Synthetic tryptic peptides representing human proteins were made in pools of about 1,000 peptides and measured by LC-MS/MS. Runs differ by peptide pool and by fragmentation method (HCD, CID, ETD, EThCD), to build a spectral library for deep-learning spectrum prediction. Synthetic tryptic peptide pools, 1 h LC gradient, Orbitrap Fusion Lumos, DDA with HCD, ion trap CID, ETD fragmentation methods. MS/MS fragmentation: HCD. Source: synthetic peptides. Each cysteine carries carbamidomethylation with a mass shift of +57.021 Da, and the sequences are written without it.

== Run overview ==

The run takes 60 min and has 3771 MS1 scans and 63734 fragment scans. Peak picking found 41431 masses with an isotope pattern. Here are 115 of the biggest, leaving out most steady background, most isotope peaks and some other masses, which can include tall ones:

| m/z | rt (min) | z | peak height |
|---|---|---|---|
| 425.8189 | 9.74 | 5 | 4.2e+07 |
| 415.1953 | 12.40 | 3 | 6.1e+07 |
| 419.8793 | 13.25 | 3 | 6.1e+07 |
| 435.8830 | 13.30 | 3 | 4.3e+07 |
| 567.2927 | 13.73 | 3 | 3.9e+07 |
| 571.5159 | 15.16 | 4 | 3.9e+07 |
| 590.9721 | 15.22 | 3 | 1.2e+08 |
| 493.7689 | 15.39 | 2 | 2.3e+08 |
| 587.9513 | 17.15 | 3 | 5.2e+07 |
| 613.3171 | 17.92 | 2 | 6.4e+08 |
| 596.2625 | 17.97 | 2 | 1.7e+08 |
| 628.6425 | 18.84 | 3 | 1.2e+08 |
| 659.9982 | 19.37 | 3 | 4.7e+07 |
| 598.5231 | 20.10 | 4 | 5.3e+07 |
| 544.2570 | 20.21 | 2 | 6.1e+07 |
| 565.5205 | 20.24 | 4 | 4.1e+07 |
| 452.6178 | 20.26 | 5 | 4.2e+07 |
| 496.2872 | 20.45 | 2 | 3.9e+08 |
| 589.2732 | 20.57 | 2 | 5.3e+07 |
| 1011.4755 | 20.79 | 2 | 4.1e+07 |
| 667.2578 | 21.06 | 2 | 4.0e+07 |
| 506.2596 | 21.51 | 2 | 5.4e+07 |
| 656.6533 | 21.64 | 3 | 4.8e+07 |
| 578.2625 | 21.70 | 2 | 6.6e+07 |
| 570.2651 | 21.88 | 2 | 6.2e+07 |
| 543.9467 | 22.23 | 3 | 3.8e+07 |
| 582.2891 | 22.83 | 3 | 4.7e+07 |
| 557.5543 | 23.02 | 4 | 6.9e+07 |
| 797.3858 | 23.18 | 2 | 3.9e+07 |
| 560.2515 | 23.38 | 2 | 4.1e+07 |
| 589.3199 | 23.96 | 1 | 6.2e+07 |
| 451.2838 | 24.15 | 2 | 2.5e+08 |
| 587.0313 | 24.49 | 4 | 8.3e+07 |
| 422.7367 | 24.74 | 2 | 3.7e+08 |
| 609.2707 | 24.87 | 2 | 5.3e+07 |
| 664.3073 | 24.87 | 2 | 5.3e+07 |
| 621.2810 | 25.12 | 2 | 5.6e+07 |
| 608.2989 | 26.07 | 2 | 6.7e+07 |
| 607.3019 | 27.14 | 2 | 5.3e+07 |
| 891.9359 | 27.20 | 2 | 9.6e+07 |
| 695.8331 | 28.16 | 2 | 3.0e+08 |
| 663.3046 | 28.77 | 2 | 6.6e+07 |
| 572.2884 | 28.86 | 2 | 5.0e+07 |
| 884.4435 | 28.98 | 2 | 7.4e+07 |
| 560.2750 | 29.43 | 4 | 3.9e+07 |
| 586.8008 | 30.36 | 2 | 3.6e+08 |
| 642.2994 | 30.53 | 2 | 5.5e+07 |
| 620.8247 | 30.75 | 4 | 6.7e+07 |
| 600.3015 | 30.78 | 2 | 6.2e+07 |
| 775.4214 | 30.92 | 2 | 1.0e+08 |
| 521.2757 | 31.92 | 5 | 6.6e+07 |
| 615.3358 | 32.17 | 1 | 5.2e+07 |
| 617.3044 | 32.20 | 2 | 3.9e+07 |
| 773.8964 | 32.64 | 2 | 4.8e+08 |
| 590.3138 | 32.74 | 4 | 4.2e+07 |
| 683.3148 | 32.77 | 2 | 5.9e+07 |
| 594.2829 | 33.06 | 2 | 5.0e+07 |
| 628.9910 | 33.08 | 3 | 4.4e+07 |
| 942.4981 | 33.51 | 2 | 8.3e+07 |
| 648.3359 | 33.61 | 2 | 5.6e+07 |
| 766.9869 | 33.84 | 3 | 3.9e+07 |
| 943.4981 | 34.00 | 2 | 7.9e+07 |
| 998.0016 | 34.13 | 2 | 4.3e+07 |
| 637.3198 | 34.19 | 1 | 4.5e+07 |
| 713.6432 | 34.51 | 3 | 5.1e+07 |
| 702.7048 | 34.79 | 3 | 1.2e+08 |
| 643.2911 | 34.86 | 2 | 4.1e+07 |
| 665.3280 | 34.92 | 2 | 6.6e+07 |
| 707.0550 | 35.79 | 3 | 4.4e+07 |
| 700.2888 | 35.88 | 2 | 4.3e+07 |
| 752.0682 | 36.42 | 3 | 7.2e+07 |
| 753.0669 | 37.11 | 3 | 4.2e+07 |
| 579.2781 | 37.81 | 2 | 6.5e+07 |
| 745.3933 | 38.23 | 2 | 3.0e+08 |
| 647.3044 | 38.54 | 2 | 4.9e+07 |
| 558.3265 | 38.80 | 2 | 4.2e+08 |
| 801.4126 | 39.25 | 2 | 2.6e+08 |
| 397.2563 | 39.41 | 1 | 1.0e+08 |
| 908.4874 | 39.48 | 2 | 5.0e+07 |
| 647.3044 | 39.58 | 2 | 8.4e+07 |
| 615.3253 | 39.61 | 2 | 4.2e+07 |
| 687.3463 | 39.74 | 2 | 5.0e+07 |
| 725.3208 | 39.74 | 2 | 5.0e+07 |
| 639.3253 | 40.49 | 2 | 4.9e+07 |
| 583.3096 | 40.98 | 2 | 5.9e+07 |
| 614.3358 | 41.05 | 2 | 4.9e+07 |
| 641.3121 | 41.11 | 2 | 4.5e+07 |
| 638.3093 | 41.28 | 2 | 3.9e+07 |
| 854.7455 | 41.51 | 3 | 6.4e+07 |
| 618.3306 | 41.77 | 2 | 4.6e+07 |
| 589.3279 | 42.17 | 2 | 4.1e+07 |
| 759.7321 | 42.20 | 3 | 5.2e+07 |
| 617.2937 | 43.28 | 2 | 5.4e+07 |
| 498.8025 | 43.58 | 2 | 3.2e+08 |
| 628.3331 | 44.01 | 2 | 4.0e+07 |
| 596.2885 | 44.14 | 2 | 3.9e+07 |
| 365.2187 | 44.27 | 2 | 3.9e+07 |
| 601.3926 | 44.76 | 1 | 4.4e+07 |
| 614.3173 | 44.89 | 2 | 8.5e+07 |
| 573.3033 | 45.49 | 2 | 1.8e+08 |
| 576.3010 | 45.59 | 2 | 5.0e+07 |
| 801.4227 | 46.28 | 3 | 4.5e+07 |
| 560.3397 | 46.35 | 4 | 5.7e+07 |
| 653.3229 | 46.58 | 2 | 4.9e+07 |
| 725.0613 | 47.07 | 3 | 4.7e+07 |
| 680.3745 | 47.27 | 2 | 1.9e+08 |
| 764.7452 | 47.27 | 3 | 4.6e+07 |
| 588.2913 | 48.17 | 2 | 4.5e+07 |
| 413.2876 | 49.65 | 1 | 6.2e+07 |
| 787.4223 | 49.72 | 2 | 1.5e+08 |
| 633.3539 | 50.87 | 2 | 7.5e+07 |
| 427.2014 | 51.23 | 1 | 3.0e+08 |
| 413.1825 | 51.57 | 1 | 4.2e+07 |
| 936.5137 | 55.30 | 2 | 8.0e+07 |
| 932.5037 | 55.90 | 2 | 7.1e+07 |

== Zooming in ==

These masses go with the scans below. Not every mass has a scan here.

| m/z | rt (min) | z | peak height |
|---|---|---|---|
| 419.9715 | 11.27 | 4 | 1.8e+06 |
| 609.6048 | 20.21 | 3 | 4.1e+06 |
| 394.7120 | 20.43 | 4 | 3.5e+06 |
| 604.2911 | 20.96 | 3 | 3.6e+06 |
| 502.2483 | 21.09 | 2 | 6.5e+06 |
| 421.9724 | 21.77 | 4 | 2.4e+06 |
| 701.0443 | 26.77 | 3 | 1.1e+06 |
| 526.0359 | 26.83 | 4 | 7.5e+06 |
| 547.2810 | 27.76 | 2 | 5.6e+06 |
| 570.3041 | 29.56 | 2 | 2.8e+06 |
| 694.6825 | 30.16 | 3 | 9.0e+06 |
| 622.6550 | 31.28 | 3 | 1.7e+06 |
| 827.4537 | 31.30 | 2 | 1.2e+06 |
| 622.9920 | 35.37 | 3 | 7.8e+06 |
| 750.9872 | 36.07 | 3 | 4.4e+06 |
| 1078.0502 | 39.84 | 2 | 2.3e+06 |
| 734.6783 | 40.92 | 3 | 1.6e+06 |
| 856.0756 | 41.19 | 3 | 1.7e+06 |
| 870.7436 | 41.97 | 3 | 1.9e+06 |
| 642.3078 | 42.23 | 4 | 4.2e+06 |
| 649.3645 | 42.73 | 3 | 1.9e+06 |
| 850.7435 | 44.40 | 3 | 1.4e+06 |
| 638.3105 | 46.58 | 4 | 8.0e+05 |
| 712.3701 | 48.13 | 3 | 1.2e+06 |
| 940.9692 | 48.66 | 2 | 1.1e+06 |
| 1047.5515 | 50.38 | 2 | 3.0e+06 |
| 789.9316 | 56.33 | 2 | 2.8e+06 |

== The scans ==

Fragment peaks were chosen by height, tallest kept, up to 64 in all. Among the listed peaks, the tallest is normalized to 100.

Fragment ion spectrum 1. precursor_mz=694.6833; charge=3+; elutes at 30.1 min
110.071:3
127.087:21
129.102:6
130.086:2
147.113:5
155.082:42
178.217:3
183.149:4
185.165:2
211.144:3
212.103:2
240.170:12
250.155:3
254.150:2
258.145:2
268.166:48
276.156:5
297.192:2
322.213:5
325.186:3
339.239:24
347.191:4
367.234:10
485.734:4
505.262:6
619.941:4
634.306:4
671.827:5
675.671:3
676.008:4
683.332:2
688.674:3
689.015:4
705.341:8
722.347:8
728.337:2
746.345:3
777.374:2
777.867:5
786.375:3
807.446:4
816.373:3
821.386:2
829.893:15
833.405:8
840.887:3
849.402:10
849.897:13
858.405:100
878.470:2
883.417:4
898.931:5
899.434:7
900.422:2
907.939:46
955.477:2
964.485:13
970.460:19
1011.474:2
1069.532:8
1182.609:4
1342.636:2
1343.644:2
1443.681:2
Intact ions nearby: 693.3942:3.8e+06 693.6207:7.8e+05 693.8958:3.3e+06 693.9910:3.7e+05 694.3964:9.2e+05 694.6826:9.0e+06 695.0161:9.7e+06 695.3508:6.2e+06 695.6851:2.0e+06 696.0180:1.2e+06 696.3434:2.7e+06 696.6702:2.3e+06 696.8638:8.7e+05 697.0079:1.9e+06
Peptide: GPLVGSQTCLVHQAEGTAEK
P(correct): 0.99
Could also be: none found
Peak assignments: {"110.071": "H immonium", "127.087": "a2", "129.102": "y1-H2O", "130.086": "y1-NH3", "147.113": "y1", "155.082": "b2", "183.149": "internal PL-CO", "211.144": "internal PL", "240.170": "a3", "250.155": "b3-H2O", "258.145": "y2-H2O", "268.166": "b3", "276.156": "y2", "339.239": "a4", "347.191": "y3", "367.234": "b4", "485.734": "y9^2", "505.262": "y5", "634.306": "y6", "671.827": "y12^2", "675.671": "y19^3", "676.008": "y19^3 isotope", "688.674": "parent-H2O^3", "689.015": "parent-NH3^3", "705.341": "y7", "722.347": "y13^2", "777.374": "y14-H2O^2", "777.867": "y14-NH3^2", "786.375": "y14^2", "816.373": "y8-NH3", "821.386": "y15-NH3^2", "829.893": "y15^2", "833.405": "y8", "849.402": "y16-H2O^2", "849.897": "y16-NH3^2", "858.405": "y16^2", "898.931": "y17-H2O^2", "899.434": "y17-NH3^2", "900.422": "b9", "907.939": "y17^2", "955.477": "y18-H2O^2", "964.485": "y18^2", "970.460": "y9", "1069.532": "y10", "1182.609": "y11", "1342.636": "y12", "1343.644": "y12 isotope", "1443.681": "y13"}

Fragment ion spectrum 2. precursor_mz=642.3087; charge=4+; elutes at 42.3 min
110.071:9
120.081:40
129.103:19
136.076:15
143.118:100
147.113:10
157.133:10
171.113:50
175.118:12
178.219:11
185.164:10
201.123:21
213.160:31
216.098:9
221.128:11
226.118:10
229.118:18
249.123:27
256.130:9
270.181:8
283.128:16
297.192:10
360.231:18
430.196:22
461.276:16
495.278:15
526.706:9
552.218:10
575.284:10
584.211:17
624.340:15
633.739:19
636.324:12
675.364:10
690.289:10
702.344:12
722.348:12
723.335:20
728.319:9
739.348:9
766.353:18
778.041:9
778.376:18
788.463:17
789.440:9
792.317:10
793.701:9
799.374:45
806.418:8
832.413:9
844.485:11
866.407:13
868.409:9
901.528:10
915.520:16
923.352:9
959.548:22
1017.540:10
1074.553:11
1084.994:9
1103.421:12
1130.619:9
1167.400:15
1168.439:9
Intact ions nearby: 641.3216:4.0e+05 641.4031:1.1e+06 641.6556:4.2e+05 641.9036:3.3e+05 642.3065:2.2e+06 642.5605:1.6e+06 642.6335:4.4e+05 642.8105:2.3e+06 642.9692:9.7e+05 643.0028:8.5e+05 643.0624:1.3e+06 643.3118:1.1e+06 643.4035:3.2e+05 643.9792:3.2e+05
Peptide: AVVESQAFKNILVDEMDM[Oxidation]M[Oxidation]HAR
P(correct): 0.85
Could also be: AVVESQAFKNILVDEM[Oxidation]DM[Oxidation]MHAR (0.05); AVVESQAFKNILVDEM[Oxidation]DMM[Oxidation]HAR (0.05)
The peaks do not settle the modification site.
Peak assignments, taking the likeliest candidate: {"110.071": "H immonium", "120.081": "F immonium", "143.118": "a2", "171.113": "b2", "175.118": "y1", "185.164": "internal LV-CO", "201.123": "internal VE-CO", "213.160": "internal LV", "216.098": "internal SQ", "229.118": "internal VE", "270.181": "b3", "526.706": "y8^2", "552.218": "y9-CH4SO^2", "584.211": "y9^2", "633.739": "y10^2", "690.289": "y11^2", "723.335": "y18^3", "728.319": "y6-CH4SO", "766.353": "y19^3", "792.317": "y6", "799.374": "y20^3", "832.413": "b8", "923.352": "y7", "1074.553": "b10", "1103.421": "y9-CH4SO", "1167.400": "y9"}

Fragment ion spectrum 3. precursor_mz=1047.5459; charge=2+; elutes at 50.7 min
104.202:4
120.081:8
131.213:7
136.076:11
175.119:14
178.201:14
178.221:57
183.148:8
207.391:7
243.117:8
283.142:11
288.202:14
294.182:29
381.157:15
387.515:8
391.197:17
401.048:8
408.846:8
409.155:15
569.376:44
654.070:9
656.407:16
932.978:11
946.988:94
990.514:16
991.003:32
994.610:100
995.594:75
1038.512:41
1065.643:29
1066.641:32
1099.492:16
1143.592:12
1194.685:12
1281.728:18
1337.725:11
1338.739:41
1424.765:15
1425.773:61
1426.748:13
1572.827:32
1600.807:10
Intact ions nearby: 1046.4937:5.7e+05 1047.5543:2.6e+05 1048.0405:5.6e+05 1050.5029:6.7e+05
Peptide: MGGYLFSGSQAPQ[Deamidated]LSPALLR
P(correct): 0.70
Could also be: MGGYLFSGSQ[Deamidated]APQLSPALLR (0.20); none of these (0.10)
The peaks do not settle the modification site.
Peak assignments, taking the likeliest candidate: {"120.081": "F immonium", "136.076": "Y immonium", "175.119": "y1", "288.202": "y2", "381.157": "a4", "391.197": "internal GGYL", "409.155": "b4", "569.376": "y5", "656.407": "y6", "995.594": "y9", "1066.641": "y10", "1099.492": "b11", "1194.685": "y11", "1281.728": "y12", "1338.739": "y13", "1425.773": "y14", "1572.827": "y15"}

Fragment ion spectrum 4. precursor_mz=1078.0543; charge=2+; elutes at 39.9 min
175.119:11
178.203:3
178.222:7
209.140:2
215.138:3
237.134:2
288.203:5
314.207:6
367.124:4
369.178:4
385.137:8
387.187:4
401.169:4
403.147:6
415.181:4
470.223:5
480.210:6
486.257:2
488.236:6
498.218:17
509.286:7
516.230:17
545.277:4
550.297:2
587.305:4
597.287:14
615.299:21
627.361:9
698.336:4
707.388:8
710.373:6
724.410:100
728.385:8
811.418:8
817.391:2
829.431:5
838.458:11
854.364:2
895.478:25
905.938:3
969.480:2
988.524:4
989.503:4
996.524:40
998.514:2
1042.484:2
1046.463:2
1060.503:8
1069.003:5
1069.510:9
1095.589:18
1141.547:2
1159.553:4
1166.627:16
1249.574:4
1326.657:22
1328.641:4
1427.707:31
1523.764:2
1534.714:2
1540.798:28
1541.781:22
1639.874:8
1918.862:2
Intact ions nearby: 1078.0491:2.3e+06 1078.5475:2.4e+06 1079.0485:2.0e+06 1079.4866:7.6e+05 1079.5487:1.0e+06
Peptide: EGDTLVLTCAVTGNPRPNQI
P(correct): 0.90
Could also be: none found
Peak assignments: {"215.138": "internal TL", "314.207": "internal TLV", "385.137": "b4-H2O", "387.187": "internal GDTL", "403.147": "b4", "488.236": "a5", "498.218": "b5-H2O", "516.230": "b5", "587.305": "a6", "597.287": "b6-H2O", "615.299": "b6", "627.361": "y5", "707.388": "y6-NH3", "710.373": "b7-H2O", "724.410": "y6", "728.385": "b7", "811.418": "b8-H2O", "829.431": "b8", "838.458": "y7", "895.478": "y8", "996.524": "y9", "1042.484": "b10-H2O", "1060.503": "b10", "1095.589": "y10", "1141.547": "b11-H2O", "1159.553": "b11", "1166.627": "y11", "1326.657": "y12", "1427.707": "y13", "1523.764": "y14-NH3", "1540.798": "y14", "1541.781": "y14 isotope", "1639.874": "y15"}

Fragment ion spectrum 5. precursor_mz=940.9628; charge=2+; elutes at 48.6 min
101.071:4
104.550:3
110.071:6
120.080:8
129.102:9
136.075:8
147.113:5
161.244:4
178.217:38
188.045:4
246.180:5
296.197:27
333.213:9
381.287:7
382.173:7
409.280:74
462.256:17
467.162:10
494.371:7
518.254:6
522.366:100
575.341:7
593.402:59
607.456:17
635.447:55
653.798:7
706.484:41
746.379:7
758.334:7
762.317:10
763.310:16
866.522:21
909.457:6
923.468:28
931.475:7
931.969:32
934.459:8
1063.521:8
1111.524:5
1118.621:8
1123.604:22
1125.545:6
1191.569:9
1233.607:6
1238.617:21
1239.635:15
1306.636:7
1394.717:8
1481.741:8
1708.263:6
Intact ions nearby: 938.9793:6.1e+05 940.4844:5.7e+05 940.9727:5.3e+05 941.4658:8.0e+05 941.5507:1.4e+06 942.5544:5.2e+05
Peptide: PGSGTSGVDSLSNFIESVK
P(correct): 0.99
Could also be: none found
Peak assignments: {"120.080": "F immonium", "129.102": "y1-H2O", "147.113": "y1", "246.180": "y2", "333.213": "y3", "382.173": "b5-H2O", "462.256": "y4", "575.341": "y5", "758.334": "b9", "923.468": "y8", "931.969": "parent-H2O^2", "1123.604": "y10", "1238.617": "y11", "1239.635": "y11 isotope", "1394.717": "y13", "1481.741": "y14"}

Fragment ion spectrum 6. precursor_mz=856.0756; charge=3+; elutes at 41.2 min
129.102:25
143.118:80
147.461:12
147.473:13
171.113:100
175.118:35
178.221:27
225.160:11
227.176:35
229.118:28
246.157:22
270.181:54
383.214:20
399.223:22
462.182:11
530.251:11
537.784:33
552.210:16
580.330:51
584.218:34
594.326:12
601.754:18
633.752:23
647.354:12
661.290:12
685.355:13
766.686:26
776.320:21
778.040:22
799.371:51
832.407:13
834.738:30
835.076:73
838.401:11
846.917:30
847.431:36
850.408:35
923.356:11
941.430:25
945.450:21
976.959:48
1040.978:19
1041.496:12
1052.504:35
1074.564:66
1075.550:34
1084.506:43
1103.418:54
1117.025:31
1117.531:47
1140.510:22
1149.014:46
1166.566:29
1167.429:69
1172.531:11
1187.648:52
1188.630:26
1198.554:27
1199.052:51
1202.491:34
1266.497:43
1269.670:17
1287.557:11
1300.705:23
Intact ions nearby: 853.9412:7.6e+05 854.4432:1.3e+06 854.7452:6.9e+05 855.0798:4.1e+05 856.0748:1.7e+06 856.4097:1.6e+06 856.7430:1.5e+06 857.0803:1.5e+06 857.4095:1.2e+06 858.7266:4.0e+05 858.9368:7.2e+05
The same neutral mass as scan 2, in a different charge state. A modification may sit on another residue here, which would move the fragments between the two sites. Shared peaks include that scan's b2, b3, b10, y1, y7, y9^2, y10^2 and y20^3.
Peptide: AVVESQAFKNILVDEM[Oxidation]DMM[Oxidation]HAR
P(correct): 0.80
Could also be: AVVESQAFKNILVDEM[Oxidation]DM[Oxidation]MHAR (0.15)
The peaks do not settle the modification site.
Peak assignments, taking the likeliest candidate: {"143.118": "a2", "171.113": "b2", "175.118": "y1", "227.176": "internal IL", "229.118": "internal VE", "246.157": "y2", "270.181": "b3", "383.214": "y3", "399.223": "b4", "462.182": "y7^2", "530.251": "y4", "537.784": "b10^2", "552.210": "y9-CH4SO^2", "584.218": "y9^2", "594.326": "b11^2", "601.754": "y10-CH4SO^2", "633.752": "y10^2", "661.290": "y5", "685.355": "b7", "776.320": "y6", "799.371": "y20^3", "832.407": "y21^3", "834.738": "parent-CH4SO^3", "835.076": "parent-CH4SO^3 isotope", "850.408": "parent-NH3^3", "923.356": "y7", "941.430": "y15^2", "976.959": "y16^2", "1040.978": "y17^2", "1041.496": "y17^2 isotope", "1052.504": "y18-CH4SO^2", "1074.564": "b10", "1075.550": "b10 isotope", "1084.506": "y18^2", "1103.418": "y9-CH4SO", "1117.025": "y19-CH4SO^2", "1117.531": "y19-CH4SO^2 isotope", "1140.510": "y19-NH3^2", "1149.014": "y19^2", "1166.566": "y20-CH4SO^2", "1167.429": "y9", "1187.648": "b11", "1198.554": "y20^2", "1199.052": "y20^2 isotope", "1202.491": "y10-CH4SO", "1266.497": "y10"}

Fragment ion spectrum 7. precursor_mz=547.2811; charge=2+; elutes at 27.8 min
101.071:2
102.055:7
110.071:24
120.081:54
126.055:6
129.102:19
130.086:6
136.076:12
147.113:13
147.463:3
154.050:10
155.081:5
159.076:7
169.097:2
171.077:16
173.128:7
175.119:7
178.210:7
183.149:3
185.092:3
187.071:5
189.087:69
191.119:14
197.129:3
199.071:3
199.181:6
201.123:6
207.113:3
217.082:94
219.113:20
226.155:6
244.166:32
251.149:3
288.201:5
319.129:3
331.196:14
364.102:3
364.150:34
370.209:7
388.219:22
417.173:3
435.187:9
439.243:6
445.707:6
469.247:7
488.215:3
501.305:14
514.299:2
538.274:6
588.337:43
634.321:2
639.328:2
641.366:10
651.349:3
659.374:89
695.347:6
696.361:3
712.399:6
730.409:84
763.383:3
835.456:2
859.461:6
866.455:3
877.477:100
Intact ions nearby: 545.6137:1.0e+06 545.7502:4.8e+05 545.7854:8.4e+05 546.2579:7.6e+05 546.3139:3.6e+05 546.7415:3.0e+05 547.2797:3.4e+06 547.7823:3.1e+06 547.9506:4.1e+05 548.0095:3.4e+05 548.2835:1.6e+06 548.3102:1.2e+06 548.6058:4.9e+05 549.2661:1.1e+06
Peptide: SEFAASIGSPK
P(correct): 0.99
Could also be: none found
Peak assignments: {"102.055": "E immonium", "120.081": "F immonium", "129.102": "y1-H2O", "130.086": "y1-NH3", "147.113": "y1", "159.076": "internal AS", "173.128": "internal SI-CO", "185.092": "internal SP", "189.087": "a2", "191.119": "internal FA-CO", "199.071": "b2-H2O", "201.123": "internal SI", "217.082": "b2", "219.113": "internal FA", "226.155": "y2-H2O", "244.166": "y2", "331.196": "y3", "364.150": "b3", "370.209": "y4-H2O", "388.219": "y4", "417.173": "b4-H2O", "435.187": "b4", "439.243": "y9^2", "488.215": "b5-H2O", "501.305": "y5", "538.274": "parent-H2O^2", "588.337": "y6", "641.366": "y7-H2O", "659.374": "y7", "712.399": "y8-H2O", "730.409": "y8", "859.461": "y9-H2O", "877.477": "y9"}

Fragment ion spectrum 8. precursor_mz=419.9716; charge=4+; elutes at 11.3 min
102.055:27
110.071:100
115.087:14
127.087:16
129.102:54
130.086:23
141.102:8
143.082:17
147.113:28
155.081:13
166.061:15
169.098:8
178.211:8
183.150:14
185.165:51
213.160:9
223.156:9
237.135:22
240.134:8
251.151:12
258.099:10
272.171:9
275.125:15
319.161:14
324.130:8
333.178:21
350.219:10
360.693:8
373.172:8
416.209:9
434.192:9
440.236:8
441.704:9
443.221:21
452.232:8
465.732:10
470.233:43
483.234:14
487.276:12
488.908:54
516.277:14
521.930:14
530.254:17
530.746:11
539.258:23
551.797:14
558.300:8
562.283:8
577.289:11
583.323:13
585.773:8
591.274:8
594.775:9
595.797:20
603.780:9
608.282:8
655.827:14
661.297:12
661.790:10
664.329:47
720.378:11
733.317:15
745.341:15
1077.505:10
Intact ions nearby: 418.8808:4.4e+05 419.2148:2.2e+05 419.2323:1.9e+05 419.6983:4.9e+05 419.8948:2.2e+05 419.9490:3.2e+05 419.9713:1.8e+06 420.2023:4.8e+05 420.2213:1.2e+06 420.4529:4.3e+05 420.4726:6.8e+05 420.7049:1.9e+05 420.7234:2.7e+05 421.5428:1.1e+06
Peptide: no confident match

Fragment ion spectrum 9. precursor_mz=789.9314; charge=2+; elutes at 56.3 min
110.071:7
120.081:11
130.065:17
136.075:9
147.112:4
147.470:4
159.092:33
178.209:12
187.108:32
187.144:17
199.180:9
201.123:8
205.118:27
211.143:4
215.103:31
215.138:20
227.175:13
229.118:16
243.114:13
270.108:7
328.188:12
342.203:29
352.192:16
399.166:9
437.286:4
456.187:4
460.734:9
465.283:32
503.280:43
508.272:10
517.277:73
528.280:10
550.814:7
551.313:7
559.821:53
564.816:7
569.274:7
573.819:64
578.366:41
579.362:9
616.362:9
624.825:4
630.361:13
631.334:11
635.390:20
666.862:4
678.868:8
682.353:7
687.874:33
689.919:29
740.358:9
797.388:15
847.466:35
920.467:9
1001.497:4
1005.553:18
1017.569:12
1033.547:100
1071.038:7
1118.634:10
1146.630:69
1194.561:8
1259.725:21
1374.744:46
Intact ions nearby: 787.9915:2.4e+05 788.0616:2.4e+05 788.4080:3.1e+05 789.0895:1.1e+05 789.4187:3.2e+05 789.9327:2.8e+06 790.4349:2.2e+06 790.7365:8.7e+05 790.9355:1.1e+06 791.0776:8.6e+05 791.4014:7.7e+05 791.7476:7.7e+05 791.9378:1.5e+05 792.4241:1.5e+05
Peptide: LTHLLGPDWLLDVS
P(correct): 0.99
Could also be: none found
Peak assignments: {"110.071": "H immonium", "159.092": "W immonium", "187.108": "y2-H2O", "187.144": "a2", "199.180": "internal LL-CO", "201.123": "internal LD-CO", "205.118": "y2", "215.103": "internal DV", "215.138": "b2", "227.175": "internal LL", "229.118": "internal LD", "270.108": "internal GPD", "328.188": "internal LDV", "342.203": "internal LLD", "352.192": "internal THL", "399.166": "internal PDW", "437.286": "a4", "456.187": "internal GPDW", "465.283": "b4", "508.272": "b9-H2O^2", "517.277": "b9^2", "528.280": "internal DWLL", "564.816": "b10-H2O^2", "573.819": "b10^2", "578.366": "b5", "579.362": "b5 isotope", "630.361": "b11^2", "635.390": "b6", "678.868": "b12-H2O^2", "687.874": "b12^2", "740.358": "internal PDWLLD", "847.466": "b8", "1001.497": "y9", "1005.553": "a9", "1033.547": "b9", "1118.634": "a10", "1146.630": "b10", "1259.725": "b11", "1374.744": "b12"}

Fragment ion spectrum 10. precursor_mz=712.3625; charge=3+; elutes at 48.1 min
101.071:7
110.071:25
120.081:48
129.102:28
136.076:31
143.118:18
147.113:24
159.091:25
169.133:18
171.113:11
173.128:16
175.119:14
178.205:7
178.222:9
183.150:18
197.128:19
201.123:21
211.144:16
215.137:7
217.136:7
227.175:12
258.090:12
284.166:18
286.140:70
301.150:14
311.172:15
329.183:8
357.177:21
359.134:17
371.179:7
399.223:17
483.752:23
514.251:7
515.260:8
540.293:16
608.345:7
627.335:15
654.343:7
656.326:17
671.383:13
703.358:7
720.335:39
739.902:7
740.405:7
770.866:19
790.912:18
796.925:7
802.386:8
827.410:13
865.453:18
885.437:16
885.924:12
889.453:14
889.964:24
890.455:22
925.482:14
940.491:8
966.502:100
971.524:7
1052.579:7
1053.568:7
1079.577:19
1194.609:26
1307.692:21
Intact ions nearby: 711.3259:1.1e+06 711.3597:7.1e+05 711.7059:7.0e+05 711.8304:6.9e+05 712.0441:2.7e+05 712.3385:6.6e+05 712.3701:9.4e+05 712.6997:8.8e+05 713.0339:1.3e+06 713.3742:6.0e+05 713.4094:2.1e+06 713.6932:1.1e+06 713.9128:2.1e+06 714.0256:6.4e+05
Peptide: EAGIPPGPAVNYAVM[Oxidation]FVDNR picked at isotope +2
P(correct): 0.35
Could also be: none of these (0.65)
Peak assignments: {"120.081": "F immonium", "136.076": "Y immonium", "175.119": "y1", "371.179": "b4", "889.453": "b10", "890.455": "b10 isotope"}

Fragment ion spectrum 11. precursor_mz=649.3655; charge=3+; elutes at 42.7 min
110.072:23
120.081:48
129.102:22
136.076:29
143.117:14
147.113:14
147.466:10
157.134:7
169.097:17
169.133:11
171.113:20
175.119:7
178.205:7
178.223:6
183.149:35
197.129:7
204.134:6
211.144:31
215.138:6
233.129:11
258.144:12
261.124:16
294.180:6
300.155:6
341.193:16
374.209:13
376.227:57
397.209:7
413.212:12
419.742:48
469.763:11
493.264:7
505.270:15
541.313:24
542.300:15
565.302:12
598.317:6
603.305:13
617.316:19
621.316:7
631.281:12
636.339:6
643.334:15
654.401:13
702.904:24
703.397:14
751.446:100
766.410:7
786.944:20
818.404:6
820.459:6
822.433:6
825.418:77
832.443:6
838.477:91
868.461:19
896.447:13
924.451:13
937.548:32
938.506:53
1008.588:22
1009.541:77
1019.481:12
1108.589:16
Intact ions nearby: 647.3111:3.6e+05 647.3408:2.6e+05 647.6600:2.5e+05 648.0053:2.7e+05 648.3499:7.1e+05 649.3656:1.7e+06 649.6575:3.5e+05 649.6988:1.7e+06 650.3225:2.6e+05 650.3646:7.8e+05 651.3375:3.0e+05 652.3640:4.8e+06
Peptide: LPYPAPEGIAVSPLSLHGK
P(correct): 0.95
Could also be: none found
Peak assignments: {"110.072": "H immonium", "129.102": "y1-H2O", "136.076": "Y immonium", "143.117": "internal GI-CO", "147.113": "y1", "169.097": "internal PA", "171.113": "internal GI", "183.149": "a2", "204.134": "y2", "211.144": "b2", "233.129": "internal PY-CO", "258.144": "internal AVS", "261.124": "internal PY", "300.155": "internal EGI", "341.193": "y3", "374.209": "b3", "376.227": "y7^2", "397.209": "internal PEGI", "419.742": "y8^2", "541.313": "y5", "542.300": "b5", "565.302": "internal PAPEGI", "654.401": "y6", "702.904": "y14^2", "703.397": "y14^2 isotope", "751.446": "y7", "786.944": "y16^2", "820.459": "y8-H2O", "825.418": "b8", "838.477": "y8", "868.461": "y17^2", "937.548": "y9", "938.506": "b9", "1008.588": "y10", "1009.541": "b10", "1108.589": "b11"}

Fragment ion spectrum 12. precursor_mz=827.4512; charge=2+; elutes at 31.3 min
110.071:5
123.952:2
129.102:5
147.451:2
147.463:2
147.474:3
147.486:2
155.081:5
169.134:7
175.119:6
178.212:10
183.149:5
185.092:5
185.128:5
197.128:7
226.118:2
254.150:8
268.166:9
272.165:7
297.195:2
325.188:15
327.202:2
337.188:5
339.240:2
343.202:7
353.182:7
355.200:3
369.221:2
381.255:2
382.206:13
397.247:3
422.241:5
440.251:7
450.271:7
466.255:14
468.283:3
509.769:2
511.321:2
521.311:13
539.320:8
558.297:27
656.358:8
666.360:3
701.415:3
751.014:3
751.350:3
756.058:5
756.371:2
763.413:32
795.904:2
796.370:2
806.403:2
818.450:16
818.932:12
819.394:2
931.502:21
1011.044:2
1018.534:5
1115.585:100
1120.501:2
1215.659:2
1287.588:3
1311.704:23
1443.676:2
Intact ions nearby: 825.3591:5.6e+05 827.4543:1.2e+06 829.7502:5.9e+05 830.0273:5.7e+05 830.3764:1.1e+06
Peptide: LASAPVPSPAPPPEAPR
P(correct): 0.98
Could also be: none found
Peak assignments: {"169.134": "internal PV-CO", "175.119": "y1", "185.092": "internal PS", "185.128": "b2", "197.128": "internal PV", "254.150": "b3-H2O", "268.166": "internal APV", "272.165": "b3", "325.188": "b4-H2O", "343.202": "b4", "353.182": "internal PSPA", "355.200": "internal SAPV", "422.241": "b5-H2O", "440.251": "b5", "466.255": "y9^2", "509.769": "y10^2", "511.321": "a6", "521.311": "b6-H2O", "539.320": "b6", "558.297": "y11^2", "656.358": "y13^2", "666.360": "y6", "763.413": "y7", "818.450": "parent-H2O^2", "818.932": "parent-NH3^2", "931.502": "y9", "1018.534": "y10", "1115.585": "y11", "1311.704": "b14"}

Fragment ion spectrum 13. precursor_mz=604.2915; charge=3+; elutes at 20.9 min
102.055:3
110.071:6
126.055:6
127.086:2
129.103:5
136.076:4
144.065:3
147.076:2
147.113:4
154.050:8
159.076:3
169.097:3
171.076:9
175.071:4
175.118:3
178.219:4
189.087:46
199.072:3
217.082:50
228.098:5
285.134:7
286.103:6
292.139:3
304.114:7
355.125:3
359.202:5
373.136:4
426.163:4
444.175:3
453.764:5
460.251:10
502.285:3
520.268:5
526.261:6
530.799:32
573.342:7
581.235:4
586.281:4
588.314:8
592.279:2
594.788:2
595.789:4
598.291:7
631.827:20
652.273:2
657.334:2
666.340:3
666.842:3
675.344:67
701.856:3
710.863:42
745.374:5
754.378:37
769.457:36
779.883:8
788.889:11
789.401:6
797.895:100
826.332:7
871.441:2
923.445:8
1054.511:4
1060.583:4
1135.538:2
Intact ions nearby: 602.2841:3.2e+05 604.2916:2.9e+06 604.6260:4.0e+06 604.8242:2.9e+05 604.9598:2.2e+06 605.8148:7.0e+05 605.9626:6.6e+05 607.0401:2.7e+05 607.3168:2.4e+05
Peptide: SESSASSDGPHPVITPSR
P(correct): 0.99
Could also be: none found
Peak assignments: {"102.055": "E immonium", "110.071": "H immonium", "147.076": "internal SS-CO", "159.076": "internal SA", "175.071": "internal SS", "175.118": "y1", "189.087": "a2", "199.072": "b2-H2O", "217.082": "b2", "286.103": "b3-H2O", "292.139": "internal GPH", "304.114": "b3", "359.202": "y3", "373.136": "b4-H2O", "444.175": "b5-H2O", "453.764": "y8^2", "460.251": "y4", "502.285": "y9^2", "530.799": "y10^2", "588.314": "y11^2", "598.291": "parent-H2O^3", "631.827": "y12^2", "666.340": "y13-H2O^2", "666.842": "y13-H2O^2 isotope", "675.344": "y13^2", "701.856": "y14-H2O^2", "710.863": "y14^2", "745.374": "y15-H2O^2", "754.378": "y15^2", "769.457": "y7", "788.889": "y16-H2O^2", "789.401": "y16-H2O^2 isotope", "797.895": "y16^2", "1060.583": "y10"}

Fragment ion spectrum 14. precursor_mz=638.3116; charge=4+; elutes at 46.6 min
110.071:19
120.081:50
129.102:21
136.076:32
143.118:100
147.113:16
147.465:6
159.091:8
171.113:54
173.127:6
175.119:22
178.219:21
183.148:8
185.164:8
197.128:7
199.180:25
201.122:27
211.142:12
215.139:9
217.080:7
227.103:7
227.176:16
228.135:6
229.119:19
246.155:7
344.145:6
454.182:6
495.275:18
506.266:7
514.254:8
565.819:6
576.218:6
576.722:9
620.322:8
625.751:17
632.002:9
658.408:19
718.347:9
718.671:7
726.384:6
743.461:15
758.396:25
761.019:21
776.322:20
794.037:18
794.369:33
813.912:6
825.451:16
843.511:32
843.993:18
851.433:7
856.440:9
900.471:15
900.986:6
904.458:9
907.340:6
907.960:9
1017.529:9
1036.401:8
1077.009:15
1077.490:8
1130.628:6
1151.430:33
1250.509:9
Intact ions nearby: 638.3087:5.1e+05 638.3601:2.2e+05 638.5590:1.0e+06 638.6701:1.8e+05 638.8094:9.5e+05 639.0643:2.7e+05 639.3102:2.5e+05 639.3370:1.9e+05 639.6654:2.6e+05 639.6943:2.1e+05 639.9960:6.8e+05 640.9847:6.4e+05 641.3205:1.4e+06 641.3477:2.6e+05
Relative to scan 2, the neutral mass is about 15.99 Da lighter. The peaks in common include scan 2's b2 and y1. Moved by the same mass, divided by the ion's charge: scan 2's y6 to 776.322, y9 to 1151.430, y9^2 to 576.218, y10^2 to 625.751, y19^3 to 761.019.
Peptide: AVVESQAFKNILVDEMDM[Oxidation]MHAR
P(correct): 0.80
Could also be: AVVESQAFKNILVDEMDMM[Oxidation]HAR (0.05); none of these (0.15)
The peaks do not settle the modification site.
Peak assignments, taking the likeliest candidate: {"110.071": "H immonium", "120.081": "F immonium", "143.118": "a2", "171.113": "b2", "175.119": "y1", "199.180": "internal IL-CO", "201.122": "internal VE-CO", "217.080": "internal ES", "227.176": "internal IL", "228.135": "internal NI", "229.119": "internal VE", "246.155": "y2", "344.145": "internal VDE", "454.182": "y7^2", "514.254": "y4", "576.218": "y9^2", "625.751": "y10^2", "761.019": "y19^3", "776.322": "y6", "794.037": "y20^3", "794.369": "y20^3 isotope", "813.912": "b15-NH3^2", "1036.401": "y8", "1151.430": "y9", "1250.509": "y10"}

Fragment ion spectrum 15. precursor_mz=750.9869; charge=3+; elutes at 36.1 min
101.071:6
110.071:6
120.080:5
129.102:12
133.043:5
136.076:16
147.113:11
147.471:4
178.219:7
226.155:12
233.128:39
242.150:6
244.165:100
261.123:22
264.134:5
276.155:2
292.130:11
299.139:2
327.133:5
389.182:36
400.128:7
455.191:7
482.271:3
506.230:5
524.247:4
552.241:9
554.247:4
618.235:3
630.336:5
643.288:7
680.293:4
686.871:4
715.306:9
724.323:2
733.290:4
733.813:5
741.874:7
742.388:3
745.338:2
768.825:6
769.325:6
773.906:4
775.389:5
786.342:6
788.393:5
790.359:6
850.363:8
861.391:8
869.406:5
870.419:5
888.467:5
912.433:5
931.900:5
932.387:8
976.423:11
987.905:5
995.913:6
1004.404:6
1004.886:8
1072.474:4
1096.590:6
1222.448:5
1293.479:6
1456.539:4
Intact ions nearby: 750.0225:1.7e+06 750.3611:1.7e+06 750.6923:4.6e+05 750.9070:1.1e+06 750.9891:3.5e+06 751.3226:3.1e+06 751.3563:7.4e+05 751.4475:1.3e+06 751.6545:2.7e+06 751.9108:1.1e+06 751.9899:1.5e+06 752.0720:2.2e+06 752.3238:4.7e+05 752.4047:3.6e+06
Peptide: PYQYYATDCLDAFHM[Oxidation]DPK
P(correct): 0.99
Could also be: none found
Peak assignments: {"101.071": "Q immonium", "110.071": "H immonium", "120.080": "F immonium", "129.102": "y1-H2O", "133.043": "C(cam) immonium", "136.076": "Y immonium", "147.113": "y1", "226.155": "y2-H2O", "233.128": "a2", "244.165": "y2", "261.123": "b2", "264.134": "internal YQ-CO", "292.130": "internal YQ", "299.139": "internal YY-CO", "327.133": "internal YY", "389.182": "b3", "400.128": "internal HM[Oxidation]D", "455.191": "internal YQY", "506.230": "y4", "524.247": "a4", "552.241": "b4", "643.288": "y5", "715.306": "b5", "733.290": "y12^2", "768.825": "y13^2", "769.325": "b6-NH3", "786.342": "b6", "790.359": "y6", "850.363": "y14^2", "861.391": "y7", "912.433": "y8-CH4SO", "931.900": "y15^2", "932.387": "y15^2 isotope", "976.423": "y8", "995.913": "y16^2", "1004.404": "b16^2", "1072.474": "y9-NH3"}

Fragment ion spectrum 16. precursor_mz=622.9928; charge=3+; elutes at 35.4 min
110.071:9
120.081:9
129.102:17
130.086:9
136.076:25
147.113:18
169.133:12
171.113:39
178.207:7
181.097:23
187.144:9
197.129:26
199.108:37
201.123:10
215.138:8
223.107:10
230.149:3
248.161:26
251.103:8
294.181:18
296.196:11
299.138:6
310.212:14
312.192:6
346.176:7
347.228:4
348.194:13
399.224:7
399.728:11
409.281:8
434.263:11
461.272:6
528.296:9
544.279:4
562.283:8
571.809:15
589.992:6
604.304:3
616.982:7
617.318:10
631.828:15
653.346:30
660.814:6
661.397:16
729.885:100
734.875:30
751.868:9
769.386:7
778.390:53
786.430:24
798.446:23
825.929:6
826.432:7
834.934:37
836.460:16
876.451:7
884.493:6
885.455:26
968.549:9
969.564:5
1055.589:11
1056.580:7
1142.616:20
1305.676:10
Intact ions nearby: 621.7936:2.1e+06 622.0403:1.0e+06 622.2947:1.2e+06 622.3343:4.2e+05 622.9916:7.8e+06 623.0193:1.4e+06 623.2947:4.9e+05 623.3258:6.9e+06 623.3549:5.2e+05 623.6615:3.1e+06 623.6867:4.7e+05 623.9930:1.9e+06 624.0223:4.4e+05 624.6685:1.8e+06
Peptide: PTLSYYSSGLHNISVTK
P(correct): 0.99
Could also be: none found
Peak assignments: {"110.071": "H immonium", "129.102": "y1-H2O", "130.086": "y1-NH3", "136.076": "Y immonium", "147.113": "y1", "171.113": "a2", "181.097": "b2-H2O", "187.144": "internal TL-CO", "197.129": "internal TL-H2O", "199.108": "b2", "201.123": "internal LS", "215.138": "internal TL", "223.107": "internal SY-CO", "230.149": "y2-H2O", "248.161": "y2", "251.103": "internal SY", "294.181": "b3-H2O", "312.192": "b3", "347.228": "y3", "399.224": "b4", "399.728": "y7^2", "434.263": "y4", "528.296": "y10^2", "544.279": "b5-H2O", "562.283": "b5", "571.809": "y11^2", "616.982": "parent-H2O^3", "617.318": "parent-NH3^3", "653.346": "y12^2", "660.814": "b12^2", "734.875": "y13^2", "751.868": "b14-H2O^2", "769.386": "y14-H2O^2", "778.390": "y14^2", "798.446": "y7", "825.929": "y15-H2O^2", "826.432": "y15-H2O^2 isotope", "834.934": "y15^2", "876.451": "y16-H2O^2", "885.455": "y16^2", "968.549": "y9", "969.564": "y9 isotope", "1055.589": "y10", "1056.580": "y10 isotope", "1142.616": "y11", "1305.676": "y12"}

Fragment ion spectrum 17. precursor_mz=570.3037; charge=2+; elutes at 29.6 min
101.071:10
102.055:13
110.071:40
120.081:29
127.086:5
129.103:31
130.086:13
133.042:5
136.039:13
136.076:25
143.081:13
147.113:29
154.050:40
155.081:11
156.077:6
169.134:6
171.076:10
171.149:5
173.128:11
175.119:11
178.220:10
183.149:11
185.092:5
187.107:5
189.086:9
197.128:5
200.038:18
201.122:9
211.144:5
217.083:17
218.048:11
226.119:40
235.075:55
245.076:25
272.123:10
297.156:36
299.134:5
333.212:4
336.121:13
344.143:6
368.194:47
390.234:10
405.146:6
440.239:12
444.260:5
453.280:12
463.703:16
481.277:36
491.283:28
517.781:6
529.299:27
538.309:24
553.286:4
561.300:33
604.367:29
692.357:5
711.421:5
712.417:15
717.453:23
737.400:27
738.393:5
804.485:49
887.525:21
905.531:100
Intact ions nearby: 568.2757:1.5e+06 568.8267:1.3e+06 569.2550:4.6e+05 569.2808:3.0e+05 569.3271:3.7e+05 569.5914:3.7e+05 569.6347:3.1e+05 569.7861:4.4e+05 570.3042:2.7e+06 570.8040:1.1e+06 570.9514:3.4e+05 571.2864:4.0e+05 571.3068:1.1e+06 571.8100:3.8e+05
Peptide: SM[Oxidation]TSLLTGSVK
P(correct): 0.99
Could also be: none found
Peak assignments: {"129.103": "y1-H2O", "130.086": "y1-NH3", "147.113": "y1", "171.076": "b2-CH4SO", "235.075": "b2", "272.123": "b3-CH4SO", "333.212": "y3", "336.121": "b3", "390.234": "y4", "405.146": "b4-H2O", "444.260": "y9-H2O^2", "491.283": "y5", "517.781": "y10-H2O^2", "538.309": "parent-CH4SO^2", "561.300": "parent-H2O^2", "604.367": "y6", "717.453": "y7", "804.485": "y8", "887.525": "y9-H2O", "905.531": "y9"}

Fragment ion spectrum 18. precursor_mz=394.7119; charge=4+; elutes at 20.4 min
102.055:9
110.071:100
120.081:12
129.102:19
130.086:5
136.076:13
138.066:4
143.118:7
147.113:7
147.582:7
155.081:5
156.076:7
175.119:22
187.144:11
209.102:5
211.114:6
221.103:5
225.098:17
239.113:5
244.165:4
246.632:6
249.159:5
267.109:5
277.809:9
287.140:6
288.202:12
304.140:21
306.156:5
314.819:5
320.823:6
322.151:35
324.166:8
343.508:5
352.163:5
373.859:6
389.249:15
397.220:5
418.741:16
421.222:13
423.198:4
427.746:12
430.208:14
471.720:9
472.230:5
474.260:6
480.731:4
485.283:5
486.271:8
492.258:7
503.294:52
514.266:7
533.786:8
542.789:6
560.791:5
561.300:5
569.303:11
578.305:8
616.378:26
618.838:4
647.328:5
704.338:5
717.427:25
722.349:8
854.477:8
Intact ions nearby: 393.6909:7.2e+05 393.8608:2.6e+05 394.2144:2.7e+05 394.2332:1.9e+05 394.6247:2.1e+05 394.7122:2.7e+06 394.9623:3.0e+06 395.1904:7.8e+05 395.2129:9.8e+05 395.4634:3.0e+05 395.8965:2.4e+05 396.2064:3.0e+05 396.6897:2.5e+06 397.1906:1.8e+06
Peptide: PSHVATEHTLNTLR
P(correct): 0.99
Could also be: none found
Peak assignments: {"102.055": "E immonium", "110.071": "H immonium", "175.119": "y1", "211.114": "b4^2", "221.103": "internal HT-H2O", "225.098": "internal SH", "239.113": "internal HT", "246.632": "b5^2", "267.109": "internal EH", "287.140": "b8^3", "288.202": "y2", "304.140": "b3-H2O", "306.156": "internal SHV-H2O", "320.823": "b9^3", "322.151": "b3", "324.166": "internal SHV", "389.249": "y3", "418.741": "y7-H2O^2", "421.222": "b4", "427.746": "y7^2", "430.208": "b8^2", "471.720": "b9-H2O^2", "472.230": "b9-H2O^2 isotope", "480.731": "b9^2", "485.283": "y4-H2O", "486.271": "y4-NH3", "492.258": "b5", "503.294": "y4", "533.786": "y9-H2O^2", "542.789": "y9^2", "569.303": "y10-H2O^2", "578.305": "y10^2", "616.378": "y5", "618.838": "y11-H2O^2", "704.338": "b7-H2O", "717.427": "y6", "722.349": "b7", "854.477": "y7"}

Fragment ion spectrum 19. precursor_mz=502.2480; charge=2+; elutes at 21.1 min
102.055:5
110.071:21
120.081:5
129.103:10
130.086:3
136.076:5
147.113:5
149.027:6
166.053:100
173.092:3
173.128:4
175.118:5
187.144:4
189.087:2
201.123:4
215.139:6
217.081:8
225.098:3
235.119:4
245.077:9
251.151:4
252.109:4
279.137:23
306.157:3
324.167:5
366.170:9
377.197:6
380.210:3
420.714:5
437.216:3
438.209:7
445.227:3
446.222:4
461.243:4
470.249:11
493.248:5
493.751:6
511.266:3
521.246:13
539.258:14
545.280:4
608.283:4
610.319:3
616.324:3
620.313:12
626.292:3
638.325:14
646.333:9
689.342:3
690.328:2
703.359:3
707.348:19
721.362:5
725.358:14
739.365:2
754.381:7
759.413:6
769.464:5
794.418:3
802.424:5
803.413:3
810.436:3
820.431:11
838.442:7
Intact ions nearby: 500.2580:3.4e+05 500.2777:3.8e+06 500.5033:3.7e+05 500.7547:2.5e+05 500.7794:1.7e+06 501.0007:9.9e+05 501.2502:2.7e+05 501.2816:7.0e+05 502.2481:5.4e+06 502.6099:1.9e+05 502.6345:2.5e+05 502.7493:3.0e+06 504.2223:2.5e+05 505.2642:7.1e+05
Peptide: VSHNTVSLM[Oxidation]
P(correct): 0.99
Could also be: none found
Peak assignments: {"102.055": "y1-CH4SO", "110.071": "H immonium", "166.053": "y1", "173.128": "internal TV-CO", "201.123": "internal TV", "215.139": "y2-CH4SO", "225.098": "internal SH", "252.109": "internal HN", "279.137": "y2", "306.157": "b3-H2O", "324.167": "b3", "366.170": "y3", "438.209": "b4", "470.249": "parent-CH4SO^2", "511.266": "a5", "521.246": "b5-H2O", "539.258": "b5", "616.324": "y6-CH4SO", "620.313": "b6-H2O", "638.325": "b6", "707.348": "b7-H2O", "725.358": "b7", "810.436": "a8", "820.431": "b8-H2O", "838.442": "b8"}

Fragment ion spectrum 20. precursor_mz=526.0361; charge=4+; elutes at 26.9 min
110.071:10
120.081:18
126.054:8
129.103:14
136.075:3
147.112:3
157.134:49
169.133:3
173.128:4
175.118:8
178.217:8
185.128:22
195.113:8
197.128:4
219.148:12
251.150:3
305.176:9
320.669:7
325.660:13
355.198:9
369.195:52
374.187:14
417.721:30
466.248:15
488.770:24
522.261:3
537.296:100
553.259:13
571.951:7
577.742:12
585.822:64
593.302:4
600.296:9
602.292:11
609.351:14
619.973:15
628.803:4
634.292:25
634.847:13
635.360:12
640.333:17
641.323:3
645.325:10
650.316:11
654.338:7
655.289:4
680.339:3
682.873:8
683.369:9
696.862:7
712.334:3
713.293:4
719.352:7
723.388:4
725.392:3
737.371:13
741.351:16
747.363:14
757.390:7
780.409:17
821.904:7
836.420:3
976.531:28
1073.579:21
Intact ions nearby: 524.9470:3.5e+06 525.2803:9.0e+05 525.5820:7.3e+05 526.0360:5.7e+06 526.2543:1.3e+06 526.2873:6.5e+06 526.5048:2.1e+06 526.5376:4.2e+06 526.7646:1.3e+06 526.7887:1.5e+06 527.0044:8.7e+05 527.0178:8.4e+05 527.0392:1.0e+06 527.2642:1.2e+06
Peptide: ALDDKPPPPPPPVGNRPSIH
P(correct): 0.99
Could also be: none found
Peak assignments: {"110.071": "H immonium", "157.134": "a2", "169.133": "internal PV-CO", "185.128": "b2", "195.113": "internal PP", "197.128": "internal PV", "251.150": "y2-H2O", "305.176": "y5^2", "320.669": "b6^2", "369.195": "b7^2", "417.721": "b8^2", "466.248": "b9^2", "488.770": "y9^2", "537.296": "y10^2", "585.822": "y11^2", "609.351": "y5", "640.333": "b6", "682.873": "y13^2", "683.369": "y13^2 isotope", "723.388": "y6", "780.409": "y7", "976.531": "y9", "1073.579": "y10"}

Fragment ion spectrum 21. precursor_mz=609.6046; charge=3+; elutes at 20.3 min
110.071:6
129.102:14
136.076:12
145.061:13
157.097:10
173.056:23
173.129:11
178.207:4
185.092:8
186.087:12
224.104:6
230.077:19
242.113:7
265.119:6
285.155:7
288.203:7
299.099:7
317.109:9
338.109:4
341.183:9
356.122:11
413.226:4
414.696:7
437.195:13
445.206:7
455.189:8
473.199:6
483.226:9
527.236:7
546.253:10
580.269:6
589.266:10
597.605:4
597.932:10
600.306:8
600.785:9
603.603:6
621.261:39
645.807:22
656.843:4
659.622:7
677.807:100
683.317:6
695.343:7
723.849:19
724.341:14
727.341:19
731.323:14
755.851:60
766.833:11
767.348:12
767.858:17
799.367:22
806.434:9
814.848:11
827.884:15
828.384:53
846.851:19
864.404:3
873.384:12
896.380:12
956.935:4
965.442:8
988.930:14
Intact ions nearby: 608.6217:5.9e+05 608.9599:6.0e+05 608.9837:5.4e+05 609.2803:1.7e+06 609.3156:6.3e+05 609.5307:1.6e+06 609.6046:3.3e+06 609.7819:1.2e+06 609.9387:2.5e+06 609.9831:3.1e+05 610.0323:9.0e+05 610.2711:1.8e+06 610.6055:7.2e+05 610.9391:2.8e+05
Peptide: DGGSGVIM[Oxidation]EHPGEESPGR
P(correct): 0.99
Could also be: none found
Peak assignments: {"110.071": "H immonium", "129.102": "internal GV-CO", "145.061": "a2", "157.097": "internal GV", "173.056": "b2", "185.092": "internal SP", "224.104": "internal SPG-H2O", "230.077": "b3", "242.113": "internal SPG", "299.099": "b4-H2O", "317.109": "b4", "356.122": "b5-H2O", "414.696": "y8^2", "445.206": "a6", "455.189": "b6-H2O", "473.199": "b6", "483.226": "y9^2", "527.236": "internal IM[Oxidation]EH", "589.266": "y11-CH4SO^2", "603.603": "parent-H2O^3", "621.261": "y11^2", "645.807": "y12-CH4SO^2", "677.807": "y12^2", "695.343": "y13-CH4SO^2", "723.849": "y14-CH4SO^2", "724.341": "y14-CH4SO^2 isotope", "727.341": "y13^2", "755.851": "y14^2", "799.367": "y15^2", "827.884": "y16^2", "828.384": "y8", "965.442": "y9"}

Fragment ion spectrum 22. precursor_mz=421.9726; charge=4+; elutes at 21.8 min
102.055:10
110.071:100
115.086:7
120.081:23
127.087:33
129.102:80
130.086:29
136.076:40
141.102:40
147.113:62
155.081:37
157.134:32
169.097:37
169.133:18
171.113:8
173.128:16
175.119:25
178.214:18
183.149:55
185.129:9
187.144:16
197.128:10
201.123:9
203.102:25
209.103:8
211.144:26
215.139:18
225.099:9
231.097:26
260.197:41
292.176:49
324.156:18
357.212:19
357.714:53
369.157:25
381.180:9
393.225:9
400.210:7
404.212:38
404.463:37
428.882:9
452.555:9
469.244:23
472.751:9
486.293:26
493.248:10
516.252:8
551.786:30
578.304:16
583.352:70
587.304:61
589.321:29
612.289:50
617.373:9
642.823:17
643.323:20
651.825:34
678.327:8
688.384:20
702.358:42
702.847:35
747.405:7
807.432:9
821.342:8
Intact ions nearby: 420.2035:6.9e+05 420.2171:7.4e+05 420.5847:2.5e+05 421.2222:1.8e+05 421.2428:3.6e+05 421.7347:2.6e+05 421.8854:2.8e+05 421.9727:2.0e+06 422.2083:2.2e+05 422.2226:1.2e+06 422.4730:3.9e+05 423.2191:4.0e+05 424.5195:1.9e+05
Peptide: APLTEASAHSHPPEIK
P(correct): 0.99
Could also be: none found
Peak assignments: {"102.055": "E immonium", "110.071": "H immonium", "129.102": "y1-H2O", "130.086": "y1-NH3", "141.102": "a2", "147.113": "y1", "169.097": "b2", "183.149": "internal PL-CO", "187.144": "internal LT-CO", "197.128": "internal LT-H2O", "203.102": "internal TE-CO", "209.103": "internal AH", "211.144": "internal PL", "215.139": "internal LT", "225.099": "internal HS", "231.097": "internal TE", "260.197": "y2", "292.176": "y5^2", "324.156": "internal PPE", "404.212": "y15^4", "404.463": "y15^4 isotope", "472.751": "y8^2", "486.293": "y4", "578.304": "y11-H2O^2", "587.304": "y11^2", "642.823": "y12-H2O^2", "643.323": "y12-H2O^2 isotope", "651.825": "y12^2", "807.432": "y7"}

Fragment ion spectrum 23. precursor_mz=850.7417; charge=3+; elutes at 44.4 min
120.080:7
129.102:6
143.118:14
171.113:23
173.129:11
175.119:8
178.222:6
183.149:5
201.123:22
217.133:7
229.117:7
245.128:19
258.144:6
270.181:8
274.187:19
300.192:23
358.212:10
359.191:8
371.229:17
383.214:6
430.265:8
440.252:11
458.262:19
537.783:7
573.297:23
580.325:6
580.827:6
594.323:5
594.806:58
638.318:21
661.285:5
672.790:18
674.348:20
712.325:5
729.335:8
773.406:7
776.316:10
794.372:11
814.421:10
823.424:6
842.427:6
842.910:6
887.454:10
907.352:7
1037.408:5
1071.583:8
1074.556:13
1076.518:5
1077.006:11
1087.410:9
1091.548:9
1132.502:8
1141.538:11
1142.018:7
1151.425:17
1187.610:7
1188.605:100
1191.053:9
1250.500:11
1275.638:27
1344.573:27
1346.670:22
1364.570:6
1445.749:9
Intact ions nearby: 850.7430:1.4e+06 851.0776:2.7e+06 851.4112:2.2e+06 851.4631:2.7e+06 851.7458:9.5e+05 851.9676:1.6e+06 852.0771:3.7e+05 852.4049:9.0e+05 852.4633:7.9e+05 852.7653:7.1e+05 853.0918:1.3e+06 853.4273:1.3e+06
Against scan 2, this peptide measures about 16.00 Da lighter. Shared peaks include scan 2's b2, b3, b10 and y1. Moved by the same mass: scan 2's y6 to 776.316, y7 to 907.352.
Peptide: AVVESQAFKNILVDEMDMM[Oxidation]HAR
P(correct): 0.55
Could also be: AVVESQAFKNILVDEMDM[Oxidation]MHAR (0.45)
The peaks do not settle the modification site.
Peak assignments, taking the likeliest candidate: {"120.080": "F immonium", "143.118": "a2", "171.113": "b2", "175.119": "y1", "270.181": "b3", "383.214": "y3", "537.783": "b10^2", "594.323": "b11^2", "661.285": "y5", "712.325": "y6-CH4SO", "776.316": "y6", "907.352": "y7", "1074.556": "b10", "1132.502": "y19-NH3^2", "1151.425": "y9", "1250.500": "y10"}

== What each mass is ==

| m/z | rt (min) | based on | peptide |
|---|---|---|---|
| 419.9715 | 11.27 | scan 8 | no label |
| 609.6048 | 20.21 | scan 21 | DGGSGVIM[Oxidation]EHPGEESPGR |
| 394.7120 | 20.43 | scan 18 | PSHVATEHTLNTLR |
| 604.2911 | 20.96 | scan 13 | SESSASSDGPHPVITPSR |
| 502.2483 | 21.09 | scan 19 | VSHNTVSLM[Oxidation] |
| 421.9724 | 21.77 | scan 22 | APLTEASAHSHPPEIK |
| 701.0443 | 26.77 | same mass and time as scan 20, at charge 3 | ALDDKPPPPPPPVGNRPSIH |
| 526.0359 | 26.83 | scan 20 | ALDDKPPPPPPPVGNRPSIH |
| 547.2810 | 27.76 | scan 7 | SEFAASIGSPK |
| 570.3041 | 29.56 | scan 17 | SM[Oxidation]TSLLTGSVK |
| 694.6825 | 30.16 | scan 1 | GPLVGSQTCLVHQAEGTAEK |
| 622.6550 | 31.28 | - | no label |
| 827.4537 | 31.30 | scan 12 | LASAPVPSPAPPPEAPR |
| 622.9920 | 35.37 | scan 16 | PTLSYYSSGLHNISVTK |
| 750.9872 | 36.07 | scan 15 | PYQYYATDCLDAFHM[Oxidation]DPK |
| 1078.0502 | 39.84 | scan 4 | EGDTLVLTCAVTGNPRPNQI |
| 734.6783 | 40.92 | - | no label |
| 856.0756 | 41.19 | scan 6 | AVVESQAFKNILVDEM[Oxidation]DMM[Oxidation]HAR (site uncertain) |
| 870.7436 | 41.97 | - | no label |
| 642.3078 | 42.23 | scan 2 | AVVESQAFKNILVDEMDM[Oxidation]M[Oxidation]HAR (site uncertain) |
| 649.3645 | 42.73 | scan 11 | LPYPAPEGIAVSPLSLHGK |
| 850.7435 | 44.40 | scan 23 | AVVESQAFKNILVDEMDMM[Oxidation]HAR (site uncertain) |
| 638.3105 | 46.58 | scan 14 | AVVESQAFKNILVDEMDM[Oxidation]MHAR (site uncertain) |
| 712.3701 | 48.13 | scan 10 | EAGIPPGPAVNYAVM[Oxidation]FVDNR picked at isotope +2 (only a guess) |
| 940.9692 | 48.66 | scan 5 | PGSGTSGVDSLSNFIESVK |
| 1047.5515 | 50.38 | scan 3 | MGGYLFSGSQAPQ[Deamidated]LSPALLR (site uncertain) |
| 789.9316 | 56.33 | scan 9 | LTHLLGPDWLLDVS |